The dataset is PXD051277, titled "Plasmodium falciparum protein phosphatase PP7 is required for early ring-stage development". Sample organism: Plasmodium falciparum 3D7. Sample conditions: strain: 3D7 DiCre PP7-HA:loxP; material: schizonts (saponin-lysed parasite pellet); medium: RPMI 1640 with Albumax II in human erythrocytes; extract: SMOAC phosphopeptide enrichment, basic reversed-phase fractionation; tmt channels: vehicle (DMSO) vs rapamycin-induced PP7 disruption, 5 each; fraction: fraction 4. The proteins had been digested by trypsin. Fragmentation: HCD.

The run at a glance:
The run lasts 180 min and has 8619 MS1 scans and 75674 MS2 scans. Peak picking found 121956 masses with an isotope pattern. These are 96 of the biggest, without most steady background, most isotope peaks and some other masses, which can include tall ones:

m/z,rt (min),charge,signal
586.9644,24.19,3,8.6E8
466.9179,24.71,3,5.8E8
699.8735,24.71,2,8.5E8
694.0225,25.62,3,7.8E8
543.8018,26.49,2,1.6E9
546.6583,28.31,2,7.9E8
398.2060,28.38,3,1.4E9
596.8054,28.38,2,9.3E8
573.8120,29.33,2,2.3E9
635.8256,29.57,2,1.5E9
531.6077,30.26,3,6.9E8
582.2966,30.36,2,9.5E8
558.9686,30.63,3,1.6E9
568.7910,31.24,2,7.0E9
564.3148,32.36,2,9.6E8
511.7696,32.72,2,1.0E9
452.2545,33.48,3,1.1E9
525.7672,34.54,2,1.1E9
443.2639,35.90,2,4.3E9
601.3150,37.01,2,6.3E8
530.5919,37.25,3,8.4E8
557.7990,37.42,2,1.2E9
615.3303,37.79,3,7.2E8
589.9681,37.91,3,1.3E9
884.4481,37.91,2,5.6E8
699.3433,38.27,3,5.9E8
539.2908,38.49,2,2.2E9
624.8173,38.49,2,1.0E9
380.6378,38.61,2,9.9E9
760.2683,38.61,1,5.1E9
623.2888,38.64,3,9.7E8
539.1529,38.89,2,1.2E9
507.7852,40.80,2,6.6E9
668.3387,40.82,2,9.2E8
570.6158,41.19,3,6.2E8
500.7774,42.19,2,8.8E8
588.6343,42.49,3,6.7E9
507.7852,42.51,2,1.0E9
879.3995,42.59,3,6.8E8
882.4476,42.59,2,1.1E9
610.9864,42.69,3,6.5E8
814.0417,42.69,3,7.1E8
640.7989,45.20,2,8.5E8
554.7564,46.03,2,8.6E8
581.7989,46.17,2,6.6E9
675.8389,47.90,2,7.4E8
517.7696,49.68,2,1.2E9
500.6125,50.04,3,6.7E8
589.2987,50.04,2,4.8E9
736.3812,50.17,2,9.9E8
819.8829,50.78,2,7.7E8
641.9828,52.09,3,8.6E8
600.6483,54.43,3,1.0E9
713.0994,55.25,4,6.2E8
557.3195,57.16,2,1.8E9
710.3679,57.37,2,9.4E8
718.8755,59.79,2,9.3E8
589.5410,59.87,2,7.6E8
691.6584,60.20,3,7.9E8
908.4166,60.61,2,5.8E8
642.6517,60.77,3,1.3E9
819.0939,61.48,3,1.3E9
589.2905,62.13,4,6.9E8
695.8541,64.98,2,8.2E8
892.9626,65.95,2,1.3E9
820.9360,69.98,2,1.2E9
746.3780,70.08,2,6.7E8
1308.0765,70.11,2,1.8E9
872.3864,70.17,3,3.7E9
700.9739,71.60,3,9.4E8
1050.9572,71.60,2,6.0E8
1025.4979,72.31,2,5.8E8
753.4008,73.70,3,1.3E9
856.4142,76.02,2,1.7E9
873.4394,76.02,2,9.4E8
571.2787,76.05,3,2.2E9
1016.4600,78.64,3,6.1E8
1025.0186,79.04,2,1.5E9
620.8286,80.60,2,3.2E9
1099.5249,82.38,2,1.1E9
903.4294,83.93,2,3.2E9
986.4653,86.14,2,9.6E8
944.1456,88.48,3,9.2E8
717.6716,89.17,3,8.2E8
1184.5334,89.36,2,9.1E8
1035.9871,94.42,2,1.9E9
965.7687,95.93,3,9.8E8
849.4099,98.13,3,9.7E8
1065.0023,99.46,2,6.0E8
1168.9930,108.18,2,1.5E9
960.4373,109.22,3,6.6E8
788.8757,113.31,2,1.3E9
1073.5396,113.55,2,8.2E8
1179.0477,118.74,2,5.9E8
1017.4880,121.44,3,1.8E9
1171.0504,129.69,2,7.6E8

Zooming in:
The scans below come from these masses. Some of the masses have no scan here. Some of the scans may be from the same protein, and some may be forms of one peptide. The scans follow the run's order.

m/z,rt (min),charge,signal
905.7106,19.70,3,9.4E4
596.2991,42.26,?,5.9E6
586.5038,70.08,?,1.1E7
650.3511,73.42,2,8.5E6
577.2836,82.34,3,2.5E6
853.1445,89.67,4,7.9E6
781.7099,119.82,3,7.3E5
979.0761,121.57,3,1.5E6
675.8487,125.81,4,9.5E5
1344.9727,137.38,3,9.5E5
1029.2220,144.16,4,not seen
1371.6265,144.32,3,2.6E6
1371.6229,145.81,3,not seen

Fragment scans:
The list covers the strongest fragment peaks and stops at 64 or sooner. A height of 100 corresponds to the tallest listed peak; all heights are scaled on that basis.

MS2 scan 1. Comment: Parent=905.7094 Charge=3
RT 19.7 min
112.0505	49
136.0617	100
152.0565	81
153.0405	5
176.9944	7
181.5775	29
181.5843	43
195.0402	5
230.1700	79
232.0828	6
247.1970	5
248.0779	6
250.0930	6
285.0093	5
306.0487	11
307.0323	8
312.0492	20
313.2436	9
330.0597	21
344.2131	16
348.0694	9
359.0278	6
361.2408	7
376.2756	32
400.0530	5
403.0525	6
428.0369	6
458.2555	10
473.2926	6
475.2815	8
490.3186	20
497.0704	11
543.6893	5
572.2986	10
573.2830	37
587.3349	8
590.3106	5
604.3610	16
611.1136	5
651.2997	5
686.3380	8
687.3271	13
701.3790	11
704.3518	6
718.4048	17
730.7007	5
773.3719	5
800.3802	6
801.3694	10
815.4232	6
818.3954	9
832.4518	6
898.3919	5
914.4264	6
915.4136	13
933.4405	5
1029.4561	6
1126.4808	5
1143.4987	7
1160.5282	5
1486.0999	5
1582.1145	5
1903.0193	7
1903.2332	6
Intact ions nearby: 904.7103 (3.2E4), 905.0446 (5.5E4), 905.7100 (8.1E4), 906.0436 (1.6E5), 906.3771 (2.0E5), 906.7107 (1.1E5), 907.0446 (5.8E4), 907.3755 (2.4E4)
Marked peaks: none
Matches: unidentified

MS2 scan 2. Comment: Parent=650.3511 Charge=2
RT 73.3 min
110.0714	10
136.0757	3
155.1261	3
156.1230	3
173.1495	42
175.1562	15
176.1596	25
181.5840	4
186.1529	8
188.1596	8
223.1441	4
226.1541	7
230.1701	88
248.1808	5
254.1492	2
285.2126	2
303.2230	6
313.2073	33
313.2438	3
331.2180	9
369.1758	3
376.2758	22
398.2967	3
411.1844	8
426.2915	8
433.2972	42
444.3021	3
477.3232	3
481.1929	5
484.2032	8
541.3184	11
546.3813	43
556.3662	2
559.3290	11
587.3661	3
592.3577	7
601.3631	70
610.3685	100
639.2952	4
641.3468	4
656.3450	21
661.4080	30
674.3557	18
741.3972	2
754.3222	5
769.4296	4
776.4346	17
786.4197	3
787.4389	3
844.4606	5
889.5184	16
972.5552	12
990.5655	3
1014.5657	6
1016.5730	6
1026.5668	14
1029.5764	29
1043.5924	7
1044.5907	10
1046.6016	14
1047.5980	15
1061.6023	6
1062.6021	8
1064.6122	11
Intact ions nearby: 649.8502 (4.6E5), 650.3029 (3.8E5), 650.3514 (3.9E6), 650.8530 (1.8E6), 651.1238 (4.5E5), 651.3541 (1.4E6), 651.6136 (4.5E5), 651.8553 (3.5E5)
Marked peaks: y1 = 376.2758, y2 = 433.2972, y3 = 546.3813, y4 = 661.4080, y5 = 776.4346, y6 = 889.5184, b1 = 411.1844, b3 = 639.2952, b4 = 754.3222, b2-H3PO4 = 426.2915, b3-H3PO4 = 541.3184, b4-H3PO4 = 656.3450, b5-H3PO4 = 769.4296, parent-H3PO4^2 = 601.3631, parent-H2O^2 = 641.3468, whole tag = 230.1701
Matches:
  [TMT6plex]-T[Phospho]IDDIGK[TMT6plex] (confidence 0.65)
  [TMT6plex]-T[Phospho]LDDIGK[TMT6plex] (confidence 0.35)
Source protein: Pre-mRNA-splicing factor CWC22, putative (PF3D7_1238300, Q8I540)

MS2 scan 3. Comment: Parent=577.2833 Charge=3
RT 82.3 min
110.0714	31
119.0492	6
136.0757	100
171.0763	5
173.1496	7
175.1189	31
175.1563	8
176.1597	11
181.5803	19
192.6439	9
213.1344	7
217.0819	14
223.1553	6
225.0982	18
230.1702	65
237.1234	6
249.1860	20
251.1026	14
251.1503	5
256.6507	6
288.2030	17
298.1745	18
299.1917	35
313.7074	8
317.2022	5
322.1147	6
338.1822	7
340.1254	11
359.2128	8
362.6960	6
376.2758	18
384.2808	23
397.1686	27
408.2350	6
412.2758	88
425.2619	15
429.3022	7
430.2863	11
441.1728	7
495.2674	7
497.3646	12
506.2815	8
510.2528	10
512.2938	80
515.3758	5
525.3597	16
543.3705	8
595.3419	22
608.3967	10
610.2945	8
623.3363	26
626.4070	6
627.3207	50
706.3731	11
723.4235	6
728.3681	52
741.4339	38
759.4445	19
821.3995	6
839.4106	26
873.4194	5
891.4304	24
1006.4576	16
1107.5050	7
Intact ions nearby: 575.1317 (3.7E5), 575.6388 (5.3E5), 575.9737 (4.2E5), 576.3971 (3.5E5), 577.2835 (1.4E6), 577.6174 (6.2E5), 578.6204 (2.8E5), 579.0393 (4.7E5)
Marked peaks: y1 = 175.1189, y2 = 288.2030, y3 = 425.2619, y3^2 = 213.1344, y4 = 512.2938, y4^2 = 256.6507, y5 = 627.3207, y6 = 728.3681, y7 = 891.4304, y8 = 1006.4576, y9 = 1107.5050, b1 = 397.1686, b2 = 510.2528, b3 = 623.3363, b5 = 839.4106, y3-NH3 = 408.2350, y4-NH3 = 495.2674, y5-NH3 = 610.2945, y7-H2O = 873.4194, b2-H3PO4 = 412.2758, b3-H3PO4 = 525.3597, b4-H3PO4 = 626.4070, b4-H2O = 706.3731, b5-H3PO4 = 741.4339, b5-H2O = 821.3995, a3 = 595.3419, internal TD = 217.0819, internal HI-CO = 223.1553, internal SH = 225.0982, internal HI = 251.1503, internal DSH-H2O = 322.1147, internal SHI = 338.1822, internal DSH = 340.1254, internal TDSH = 441.1728, immonium H = 110.0714, immonium Y = 136.0757, whole tag = 230.1702
Matches:
  [TMT6plex]-S[Phospho]LITDYTDSHIR (confidence 0.99)
Source protein: Sas10 domain-containing protein, putative (PF3D7_1358100, A0A5K1K911)

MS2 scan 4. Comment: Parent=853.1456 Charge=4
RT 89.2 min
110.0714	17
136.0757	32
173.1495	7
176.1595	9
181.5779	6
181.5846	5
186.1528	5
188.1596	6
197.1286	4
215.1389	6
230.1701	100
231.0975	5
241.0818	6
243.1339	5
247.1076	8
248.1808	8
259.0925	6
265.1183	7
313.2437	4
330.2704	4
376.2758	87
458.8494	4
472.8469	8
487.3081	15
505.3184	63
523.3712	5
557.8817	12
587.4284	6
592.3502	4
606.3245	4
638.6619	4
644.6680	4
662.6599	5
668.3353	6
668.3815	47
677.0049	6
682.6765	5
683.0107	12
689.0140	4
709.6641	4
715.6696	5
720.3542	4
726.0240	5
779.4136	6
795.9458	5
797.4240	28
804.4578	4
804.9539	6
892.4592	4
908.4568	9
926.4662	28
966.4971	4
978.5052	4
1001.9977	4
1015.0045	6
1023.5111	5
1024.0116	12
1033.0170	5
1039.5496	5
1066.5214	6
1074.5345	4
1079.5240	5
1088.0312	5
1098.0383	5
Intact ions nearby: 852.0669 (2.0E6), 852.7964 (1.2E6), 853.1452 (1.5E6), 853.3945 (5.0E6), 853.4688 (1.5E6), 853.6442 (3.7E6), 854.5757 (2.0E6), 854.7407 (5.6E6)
Marked peaks: y1 = 376.2758, y2 = 505.3184, y3 = 668.3815, y4 = 797.4240, y5 = 926.4662, y6 = 1039.5496, b1 = 587.4284, b2^2 = 472.8469, b3^2 = 523.3712, y2-H2O = 487.3081, y4-H2O = 779.4136, y5-H2O = 908.4568, b4-H3PO4^2 = 557.8817, internal EI-CO = 215.1389, internal EE-CO = 231.0975, internal EE-H2O = 241.0818, internal EI = 243.1339, internal EE = 259.0925, immonium Y = 136.0757, whole tag = 230.1701
Matches:
  [TMT6plex]-K[TMT6plex]K[TMT6plex]TS[Phospho]C[Carbamidomethyl]S[Phospho]ENNDDDEIEEYEK[TMT6plex] (confidence 0.95)
  [TMT6plex]-K[TMT6plex]K[TMT6plex]T[Phospho]SC[Carbamidomethyl]S[Phospho]ENNDDDEIEEYEK[TMT6plex] (confidence 0.05)
Source protein: Vacuolar protein sorting-associated protein 33, putative (PF3D7_0935200, Q8I2G8)

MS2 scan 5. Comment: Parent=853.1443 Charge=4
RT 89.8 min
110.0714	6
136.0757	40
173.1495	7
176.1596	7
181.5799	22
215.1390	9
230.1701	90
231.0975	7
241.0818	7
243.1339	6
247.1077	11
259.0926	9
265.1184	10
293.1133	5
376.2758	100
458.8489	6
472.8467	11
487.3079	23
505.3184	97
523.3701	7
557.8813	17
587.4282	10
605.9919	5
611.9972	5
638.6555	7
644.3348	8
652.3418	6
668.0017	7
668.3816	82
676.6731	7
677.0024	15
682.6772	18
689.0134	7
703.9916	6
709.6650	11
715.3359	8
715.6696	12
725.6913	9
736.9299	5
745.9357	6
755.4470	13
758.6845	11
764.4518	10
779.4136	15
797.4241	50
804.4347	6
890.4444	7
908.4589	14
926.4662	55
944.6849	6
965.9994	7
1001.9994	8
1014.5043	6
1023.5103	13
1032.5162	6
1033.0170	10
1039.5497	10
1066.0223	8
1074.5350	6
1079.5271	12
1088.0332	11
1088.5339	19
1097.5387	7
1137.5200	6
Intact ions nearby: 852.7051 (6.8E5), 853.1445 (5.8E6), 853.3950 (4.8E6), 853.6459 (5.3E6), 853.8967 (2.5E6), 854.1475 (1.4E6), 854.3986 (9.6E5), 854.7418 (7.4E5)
Same precursor as scan 4. Shared peaks include scan 4's b2^2, b3^2, y1, y2, y3, y4, y5 and y6.
Marked peaks: y1 = 376.2758, y2 = 505.3184, y3 = 668.3816, y4 = 797.4241, y5 = 926.4662, y6 = 1039.5497, b1 = 587.4282, b2 = 944.6849, b2^2 = 472.8467, b3^2 = 523.3701, y2-H2O = 487.3079, y4-H2O = 779.4136, y5-H2O = 908.4589, b4-H3PO4^2 = 557.8813, internal EI-CO = 215.1390, internal EE-CO = 231.0975, internal EE-H2O = 241.0818, internal EI = 243.1339, internal EE = 259.0926, internal EY-CO = 265.1184, internal EY = 293.1133, immonium Y = 136.0757, whole tag = 230.1701
Matches:
  [TMT6plex]-K[TMT6plex]K[TMT6plex]TS[Phospho]C[Carbamidomethyl]S[Phospho]ENNDDDEIEEYEK[TMT6plex] (confidence 0.95)
  [TMT6plex]-K[TMT6plex]K[TMT6plex]T[Phospho]SC[Carbamidomethyl]S[Phospho]ENNDDDEIEEYEK[TMT6plex] (confidence 0.05)
Source protein: Vacuolar protein sorting-associated protein 33, putative (PF3D7_0935200, Q8I2G8)

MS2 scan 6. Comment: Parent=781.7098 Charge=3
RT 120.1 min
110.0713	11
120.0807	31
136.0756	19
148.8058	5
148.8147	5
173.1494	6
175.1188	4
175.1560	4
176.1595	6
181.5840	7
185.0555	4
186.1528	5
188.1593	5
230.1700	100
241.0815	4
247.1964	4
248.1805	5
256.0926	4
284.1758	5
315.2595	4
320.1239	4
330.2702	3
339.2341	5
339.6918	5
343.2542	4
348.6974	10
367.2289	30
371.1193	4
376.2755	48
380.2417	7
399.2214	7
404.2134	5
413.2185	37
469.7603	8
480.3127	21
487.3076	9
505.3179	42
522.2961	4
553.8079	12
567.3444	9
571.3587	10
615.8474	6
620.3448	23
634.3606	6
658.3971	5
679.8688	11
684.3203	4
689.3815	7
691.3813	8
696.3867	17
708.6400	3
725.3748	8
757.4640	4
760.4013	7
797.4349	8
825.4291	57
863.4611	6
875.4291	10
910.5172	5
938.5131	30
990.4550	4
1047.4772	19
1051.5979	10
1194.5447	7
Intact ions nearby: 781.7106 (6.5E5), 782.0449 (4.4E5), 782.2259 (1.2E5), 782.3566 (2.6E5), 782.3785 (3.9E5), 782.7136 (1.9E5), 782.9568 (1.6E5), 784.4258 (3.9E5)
Marked peaks: y1 = 376.2755, y2 = 505.3179, y3 = 620.3448, y4 = 691.3813, b1 = 367.2289, b2 = 480.3127, b3 = 567.3444, b3^2 = 284.1758, b4 = 696.3867, b4^2 = 348.6974, b5 = 825.4291, b5^2 = 413.2185, b6 = 938.5131, b6^2 = 469.7603, b7 = 1051.5979, y2-H2O = 487.3076, y5-H3PO4 = 760.4013, y6-H3PO4 = 875.4291, y7-H3PO4 = 990.4550, y8-H3PO4 = 1047.4772, y9-H3PO4 = 1194.5447, b4-H2O^2 = 339.6918, b5-H2O^2 = 404.2134, a1 = 339.2341, a5 = 797.4349, a6 = 910.5172, internal FGD = 320.1239, immonium H = 110.0713, immonium F = 120.0807, whole tag = 230.1700
Matches:
  [TMT6plex]-HISEELLFGDDS[Phospho]ADEK[TMT6plex] (confidence 0.99)
Source protein: Pre-mRNA-splicing factor CWC22, putative (PF3D7_1238300, Q8I540)

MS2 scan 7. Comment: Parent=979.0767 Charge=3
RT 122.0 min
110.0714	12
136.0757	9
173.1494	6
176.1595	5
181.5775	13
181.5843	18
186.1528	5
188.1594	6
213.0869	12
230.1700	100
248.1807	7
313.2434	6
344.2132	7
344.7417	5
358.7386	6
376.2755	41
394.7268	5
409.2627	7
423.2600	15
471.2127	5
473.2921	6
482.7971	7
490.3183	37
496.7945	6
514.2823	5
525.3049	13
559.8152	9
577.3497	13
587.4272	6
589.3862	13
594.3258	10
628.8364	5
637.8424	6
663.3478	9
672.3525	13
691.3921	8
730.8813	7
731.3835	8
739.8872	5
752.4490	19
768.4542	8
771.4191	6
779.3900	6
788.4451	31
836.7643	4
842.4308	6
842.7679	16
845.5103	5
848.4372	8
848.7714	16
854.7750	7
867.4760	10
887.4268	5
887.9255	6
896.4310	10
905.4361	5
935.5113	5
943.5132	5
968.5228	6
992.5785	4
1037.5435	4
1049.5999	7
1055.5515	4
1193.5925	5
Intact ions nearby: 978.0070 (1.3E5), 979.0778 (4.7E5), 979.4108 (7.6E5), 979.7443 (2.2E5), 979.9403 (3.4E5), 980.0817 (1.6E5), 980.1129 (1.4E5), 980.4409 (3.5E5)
Marked peaks: y1 = 376.2755, y2 = 490.3183, y3 = 589.3862, y4 = 752.4490, y5 = 867.4760, y6 = 968.5228, y7 = 1055.5515, b1 = 587.4272, b2^2 = 358.7386, b3 = 845.5103, b3^2 = 423.2600, b4 = 992.5785, b4^2 = 496.7945, b5 = 1049.5999, b5^2 = 525.3049, y2-NH3 = 473.2921, y7-H2O = 1037.5435, b6-H3PO4^2 = 559.8152, immonium Y = 136.0757, whole tag = 230.1700
Matches:
  [TMT6plex]-K[TMT6plex]EEFGS[Phospho]S[Phospho]S[Phospho]S[Phospho]YSTDYVNK[TMT6plex] (confidence 0.25)
  [TMT6plex]-K[TMT6plex]EEFGS[Phospho]SS[Phospho]S[Phospho]Y[Phospho]STDYVNK[TMT6plex] (confidence 0.15)
  [TMT6plex]-K[TMT6plex]EEFGS[Phospho]S[Phospho]S[Phospho]SY[Phospho]STDYVNK[TMT6plex] (confidence 0.15)
  [TMT6plex]-K[TMT6plex]EEFGS[Phospho]S[Phospho]SS[Phospho]Y[Phospho]STDYVNK[TMT6plex] (confidence 0.10)
Source protein: Pre-mRNA-splicing factor CWC22, putative (PF3D7_1238300, Q8I540), if the peptide is right

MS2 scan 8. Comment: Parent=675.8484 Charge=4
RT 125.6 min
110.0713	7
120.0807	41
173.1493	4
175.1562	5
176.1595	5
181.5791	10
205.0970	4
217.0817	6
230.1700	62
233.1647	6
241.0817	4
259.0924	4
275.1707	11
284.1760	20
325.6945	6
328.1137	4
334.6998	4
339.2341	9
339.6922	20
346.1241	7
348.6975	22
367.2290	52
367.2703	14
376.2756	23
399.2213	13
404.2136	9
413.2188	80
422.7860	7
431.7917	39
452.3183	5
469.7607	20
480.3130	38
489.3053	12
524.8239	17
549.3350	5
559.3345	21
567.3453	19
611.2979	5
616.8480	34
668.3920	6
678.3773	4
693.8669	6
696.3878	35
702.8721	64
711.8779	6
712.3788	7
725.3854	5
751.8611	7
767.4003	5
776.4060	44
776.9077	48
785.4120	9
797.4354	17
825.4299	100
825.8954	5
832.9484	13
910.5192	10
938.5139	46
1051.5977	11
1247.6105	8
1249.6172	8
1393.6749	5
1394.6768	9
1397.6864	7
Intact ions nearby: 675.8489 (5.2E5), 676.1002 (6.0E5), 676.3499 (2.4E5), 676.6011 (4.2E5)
Against scan 6, the neutral mass is about 357.26 Da heavier. The peaks in common include that scan's b4, b4^2, b5, b5^2, b6, b6^2, b7 and y1.
Marked peaks: y1 = 376.2756, y2^2 = 367.2703, y3^2 = 431.7917, y4^2 = 489.3053, y5^2 = 524.8239, y9^2 = 751.8611, b1 = 367.2290, b2 = 480.3130, b3 = 567.3453, b3^2 = 284.1760, b4 = 696.3878, b4^2 = 348.6975, b5 = 825.4299, b5^2 = 413.2188, b6 = 938.5139, b6^2 = 469.7607, b7 = 1051.5977, y3-H2O^2 = 422.7860, y6-H3PO4^2 = 559.3345, y7-H3PO4^2 = 616.8480, y9-H3PO4^2 = 702.8721, y10-H3PO4^2 = 776.4060, y11-H3PO4^2 = 832.9484, b3-H2O = 549.3350, b3-H2O^2 = 275.1707, b4-H2O = 678.3773, b4-H2O^2 = 339.6922, b5-H2O^2 = 404.2136, a1 = 339.2341, a2 = 452.3183, a4 = 668.3920, a5 = 797.4354, a6 = 910.5192, internal FG = 205.0970, internal SE = 217.0817, internal EE-H2O = 241.0817, internal EE = 259.0924, internal SEE-H2O = 328.1137, internal SEE = 346.1241, immonium H = 110.0713, immonium F = 120.0807, whole tag = 230.1700, y10-H3PO4^2 M+1 = 776.9077
Matches:
  [TMT6plex]-HISEELLFGDDS[Phospho]ADEK[TMT6plex]K[TMT6plex] (confidence 0.99)
Source protein: Pre-mRNA-splicing factor CWC22, putative (PF3D7_1238300, Q8I540)

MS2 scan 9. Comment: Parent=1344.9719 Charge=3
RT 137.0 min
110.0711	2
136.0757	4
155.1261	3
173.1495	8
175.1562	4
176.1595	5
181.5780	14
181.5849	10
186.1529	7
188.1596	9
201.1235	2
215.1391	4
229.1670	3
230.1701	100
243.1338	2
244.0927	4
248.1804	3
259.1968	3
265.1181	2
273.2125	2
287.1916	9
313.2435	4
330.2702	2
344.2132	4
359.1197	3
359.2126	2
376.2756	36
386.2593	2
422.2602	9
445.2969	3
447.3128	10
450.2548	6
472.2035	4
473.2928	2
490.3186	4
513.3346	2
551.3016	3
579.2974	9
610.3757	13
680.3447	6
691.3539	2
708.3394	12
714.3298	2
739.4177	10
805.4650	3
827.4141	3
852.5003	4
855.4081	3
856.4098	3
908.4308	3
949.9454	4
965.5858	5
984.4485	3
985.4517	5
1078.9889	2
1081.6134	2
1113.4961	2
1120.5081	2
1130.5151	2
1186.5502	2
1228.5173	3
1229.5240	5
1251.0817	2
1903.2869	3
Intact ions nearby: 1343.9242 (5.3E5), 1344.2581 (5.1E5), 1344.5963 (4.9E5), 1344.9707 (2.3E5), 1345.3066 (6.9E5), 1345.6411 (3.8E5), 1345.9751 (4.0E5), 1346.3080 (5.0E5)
Marked peaks: y1 = 376.2756, y2 = 447.3128, y3 = 610.3757, y4 = 739.4177, y5 = 852.5003, y6 = 965.5858, b1 = 287.1916, b2 = 450.2548, b3 = 579.2974, b4 = 708.3394, b5 = 855.4081, b6 = 984.4485, b7 = 1113.4961, b8 = 1228.5173, b12-NH3^2 = 949.9454, b14-NH3^2 = 1078.9889, a1 = 259.1968, a2 = 422.2602, a3 = 551.3016, a4 = 680.3447, a5 = 827.4141, internal NED = 359.1197, internal INED = 472.2035, immonium Y = 136.0757, whole tag = 230.1701, b5 M+1 = 856.4098
Matches:
  [TMT6plex]-GYEEFEEDDK[TMT6plex]NTEET[Phospho]LEINEDLIEYAK[TMT6plex] (confidence 0.50)
  [TMT6plex]-GYEEFEEDDK[TMT6plex]NT[Phospho]EETLEINEDLIEYAK[TMT6plex] (confidence 0.45)
Source protein: Pre-mRNA-splicing factor CWC22, putative (PF3D7_1238300, Q8I540)

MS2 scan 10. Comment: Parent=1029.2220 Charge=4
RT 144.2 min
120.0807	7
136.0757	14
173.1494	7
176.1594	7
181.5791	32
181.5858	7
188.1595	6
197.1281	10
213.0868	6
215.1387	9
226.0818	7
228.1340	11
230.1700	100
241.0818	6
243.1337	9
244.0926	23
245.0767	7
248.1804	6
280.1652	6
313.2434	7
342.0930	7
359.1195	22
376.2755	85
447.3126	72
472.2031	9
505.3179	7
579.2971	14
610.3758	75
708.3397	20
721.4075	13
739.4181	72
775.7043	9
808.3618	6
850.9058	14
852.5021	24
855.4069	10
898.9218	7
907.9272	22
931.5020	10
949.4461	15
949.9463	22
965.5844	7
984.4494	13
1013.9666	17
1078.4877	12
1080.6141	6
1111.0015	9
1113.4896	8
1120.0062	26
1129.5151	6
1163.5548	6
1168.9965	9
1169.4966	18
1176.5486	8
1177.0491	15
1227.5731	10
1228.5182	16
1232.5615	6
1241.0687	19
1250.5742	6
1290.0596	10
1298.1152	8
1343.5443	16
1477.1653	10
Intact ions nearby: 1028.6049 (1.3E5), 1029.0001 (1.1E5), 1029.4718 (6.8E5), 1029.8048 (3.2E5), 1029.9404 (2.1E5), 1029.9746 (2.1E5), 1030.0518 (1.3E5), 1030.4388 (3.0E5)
Marked peaks: y1 = 376.2755, y2 = 447.3126, y3 = 610.3758, y4 = 739.4181, y5 = 852.5021, y6 = 965.5844, y7 = 1080.6141, b3 = 579.2971, b4 = 708.3397, b5 = 855.4069, b6 = 984.4494, b7 = 1113.4896, b8 = 1228.5182, b9 = 1343.5443, b10^2 = 850.9058, b11^2 = 907.9272, y4-H2O = 721.4075, b11-H2O^2 = 898.9218, b12-H3PO4^2 = 949.4461, b13-H3PO4^2 = 1013.9666, b14-H3PO4^2 = 1078.4877, b15-H3PO4^2 = 1168.9965, b17-H3PO4^2 = 1290.0596, internal LE-CO = 215.1387, internal NE-H2O = 226.0818, internal IN = 228.1340, internal LE = 243.1337, internal NE = 244.0926, internal ED = 245.0767, internal NED = 359.1195, internal INED = 472.2031, immonium F = 120.0807, immonium Y = 136.0757, whole tag = 230.1700, b12-H3PO4^2 M+1 = 949.9463, b15-H3PO4^2 M+1 = 1169.4966
Matches:
  [TMT6plex]-GYEEFEEDDK[TMT6plex]NT[Phospho]EET[Phospho]LEINEDLIEYAK[TMT6plex] at M+1 (confidence 0.98)
Source protein: Pre-mRNA-splicing factor CWC22, putative (PF3D7_1238300, Q8I540)

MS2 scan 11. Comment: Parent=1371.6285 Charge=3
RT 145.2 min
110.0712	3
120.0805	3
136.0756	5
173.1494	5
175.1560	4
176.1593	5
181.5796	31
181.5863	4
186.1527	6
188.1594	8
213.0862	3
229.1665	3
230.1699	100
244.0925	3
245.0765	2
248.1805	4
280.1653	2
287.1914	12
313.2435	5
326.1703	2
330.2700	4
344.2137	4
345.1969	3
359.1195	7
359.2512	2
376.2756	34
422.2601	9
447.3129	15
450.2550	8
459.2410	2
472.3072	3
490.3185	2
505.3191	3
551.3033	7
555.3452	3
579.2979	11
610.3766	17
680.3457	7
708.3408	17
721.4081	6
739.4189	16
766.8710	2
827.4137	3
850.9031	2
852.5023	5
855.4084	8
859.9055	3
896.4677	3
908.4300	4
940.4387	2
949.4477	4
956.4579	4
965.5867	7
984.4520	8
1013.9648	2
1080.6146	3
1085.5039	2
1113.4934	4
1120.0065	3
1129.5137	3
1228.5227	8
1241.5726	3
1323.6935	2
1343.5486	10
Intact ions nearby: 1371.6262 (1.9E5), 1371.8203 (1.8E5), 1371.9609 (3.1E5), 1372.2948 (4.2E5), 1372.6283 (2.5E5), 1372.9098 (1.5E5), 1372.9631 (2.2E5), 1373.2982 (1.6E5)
Marked peaks: y1 = 376.2756, y2 = 447.3129, y3 = 610.3766, y4 = 739.4189, y5 = 852.5023, y6 = 965.5867, y7 = 1080.6146, y9 = 1323.6935, b1 = 287.1914, b2 = 450.2550, b3 = 579.2979, b4 = 708.3408, b5 = 855.4084, b6 = 984.4520, b7 = 1113.4934, b8 = 1228.5227, b9 = 1343.5486, b10^2 = 850.9031, y1-NH3 = 359.2512, y4-H2O = 721.4081, b12-H3PO4^2 = 949.4477, b13-H3PO4^2 = 1013.9648, a2 = 422.2601, a3 = 551.3033, a4 = 680.3457, a5 = 827.4137, a6 = 956.4579, a7 = 1085.5039, internal NE = 244.0925, internal ED = 245.0765, internal NED = 359.1195, internal K[TMT6plex]N = 472.3072, immonium F = 120.0805, immonium Y = 136.0756, whole tag = 230.1699
Matches:
  [TMT6plex]-GYEEFEEDDK[TMT6plex]NT[Phospho]EET[Phospho]LEINEDLIEYAK[TMT6plex] (confidence 0.99)
Source protein: Pre-mRNA-splicing factor CWC22, putative (PF3D7_1238300, Q8I540)

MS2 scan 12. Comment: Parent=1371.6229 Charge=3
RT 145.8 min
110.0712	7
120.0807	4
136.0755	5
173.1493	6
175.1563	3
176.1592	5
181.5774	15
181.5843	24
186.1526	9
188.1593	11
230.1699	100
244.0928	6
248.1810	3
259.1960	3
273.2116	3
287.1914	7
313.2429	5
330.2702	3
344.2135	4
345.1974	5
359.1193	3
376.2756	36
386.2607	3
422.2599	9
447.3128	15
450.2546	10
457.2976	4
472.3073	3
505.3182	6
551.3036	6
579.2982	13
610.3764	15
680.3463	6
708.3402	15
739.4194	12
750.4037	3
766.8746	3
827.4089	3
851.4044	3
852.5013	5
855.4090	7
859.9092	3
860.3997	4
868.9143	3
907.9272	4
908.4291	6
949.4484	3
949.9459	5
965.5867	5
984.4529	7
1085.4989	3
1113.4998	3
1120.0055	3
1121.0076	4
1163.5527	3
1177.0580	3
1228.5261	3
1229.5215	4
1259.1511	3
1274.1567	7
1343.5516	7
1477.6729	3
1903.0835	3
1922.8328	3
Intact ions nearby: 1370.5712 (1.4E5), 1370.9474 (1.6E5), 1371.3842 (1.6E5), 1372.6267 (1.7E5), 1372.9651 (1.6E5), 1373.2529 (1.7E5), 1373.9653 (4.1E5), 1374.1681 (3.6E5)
Same precursor as scan 11. The peaks in common include scan 11's b8, b9, y1, y2, y3, y4, y5 and y6.
Marked peaks: y1 = 376.2756, y2 = 447.3128, y3 = 610.3764, y4 = 739.4194, y5 = 852.5013, y6 = 965.5867, b1 = 287.1914, b2 = 450.2546, b3 = 579.2982, b4 = 708.3402, b5 = 855.4090, b6 = 984.4529, b7 = 1113.4998, b8 = 1228.5261, b9 = 1343.5516, b11^2 = 907.9272, b12-H3PO4^2 = 949.4484, a1 = 259.1960, a2 = 422.2599, a3 = 551.3036, a4 = 680.3463, a5 = 827.4089, a7 = 1085.4989, internal NED = 359.1193, immonium F = 120.0807, immonium Y = 136.0755, whole tag = 230.1699, b11^2 M+1 = 908.4291, b12-H3PO4^2 M+1 = 949.9459, b8 M+1 = 1229.5215
Matches:
  [TMT6plex]-GYEEFEEDDK[TMT6plex]NT[Phospho]EET[Phospho]LEINEDLIEYAK[TMT6plex] (confidence 0.99)
Source protein: Pre-mRNA-splicing factor CWC22, putative (PF3D7_1238300, Q8I540)

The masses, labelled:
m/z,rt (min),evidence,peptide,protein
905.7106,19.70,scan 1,unknown,-
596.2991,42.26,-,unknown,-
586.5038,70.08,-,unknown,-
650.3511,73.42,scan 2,[TMT6plex]-T[Phospho]IDDIGK[TMT6plex] (I or L uncertain),"Pre-mRNA-splicing factor CWC22, putative (Q8I540)"
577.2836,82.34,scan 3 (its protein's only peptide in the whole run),[TMT6plex]-S[Phospho]LITDYTDSHIR,"Sas10 domain-containing protein, putative (A0A5K1K911) (rests on one peptide)"
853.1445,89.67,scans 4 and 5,[TMT6plex]-K[TMT6plex]K[TMT6plex]TS[Phospho]C[Carbamidomethyl]S[Phospho]ENNDDDEIEEYEK[TMT6plex] (site uncertain),"Vacuolar protein sorting-associated protein 33, putative (Q8I2G8)"
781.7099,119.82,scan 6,[TMT6plex]-HISEELLFGDDS[Phospho]ADEK[TMT6plex],"Pre-mRNA-splicing factor CWC22, putative (Q8I540)"
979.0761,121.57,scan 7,[TMT6plex]-K[TMT6plex]EEFGS[Phospho]S[Phospho]S[Phospho]S[Phospho]YSTDYVNK[TMT6plex] (only a guess),"Pre-mRNA-splicing factor CWC22, putative (Q8I540), if the peptide is right"
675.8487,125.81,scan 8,[TMT6plex]-HISEELLFGDDS[Phospho]ADEK[TMT6plex]K[TMT6plex],"Pre-mRNA-splicing factor CWC22, putative (Q8I540)"
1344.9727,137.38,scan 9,[TMT6plex]-GYEEFEEDDK[TMT6plex]NTEET[Phospho]LEINEDLIEYAK[TMT6plex] (site uncertain),"Pre-mRNA-splicing factor CWC22, putative (Q8I540)"
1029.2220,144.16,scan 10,[TMT6plex]-GYEEFEEDDK[TMT6plex]NT[Phospho]EET[Phospho]LEINEDLIEYAK[TMT6plex] at M+1,"Pre-mRNA-splicing factor CWC22, putative (Q8I540)"
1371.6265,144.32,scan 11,[TMT6plex]-GYEEFEEDDK[TMT6plex]NT[Phospho]EET[Phospho]LEINEDLIEYAK[TMT6plex],"Pre-mRNA-splicing factor CWC22, putative (Q8I540)"
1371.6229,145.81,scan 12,[TMT6plex]-GYEEFEEDDK[TMT6plex]NT[Phospho]EET[Phospho]LEINEDLIEYAK[TMT6plex],"Pre-mRNA-splicing factor CWC22, putative (Q8I540)"

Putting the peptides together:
- Scans 2, 6, 8, 9, 10, 11 and 12: 4 peptides of Pre-mRNA-splicing factor CWC22, putative (PF3D7_1238300, Q8I540). These scans cover residues 363-389, 396-402 and 677-693 of its 967 residues. Scan 7 may belong here too.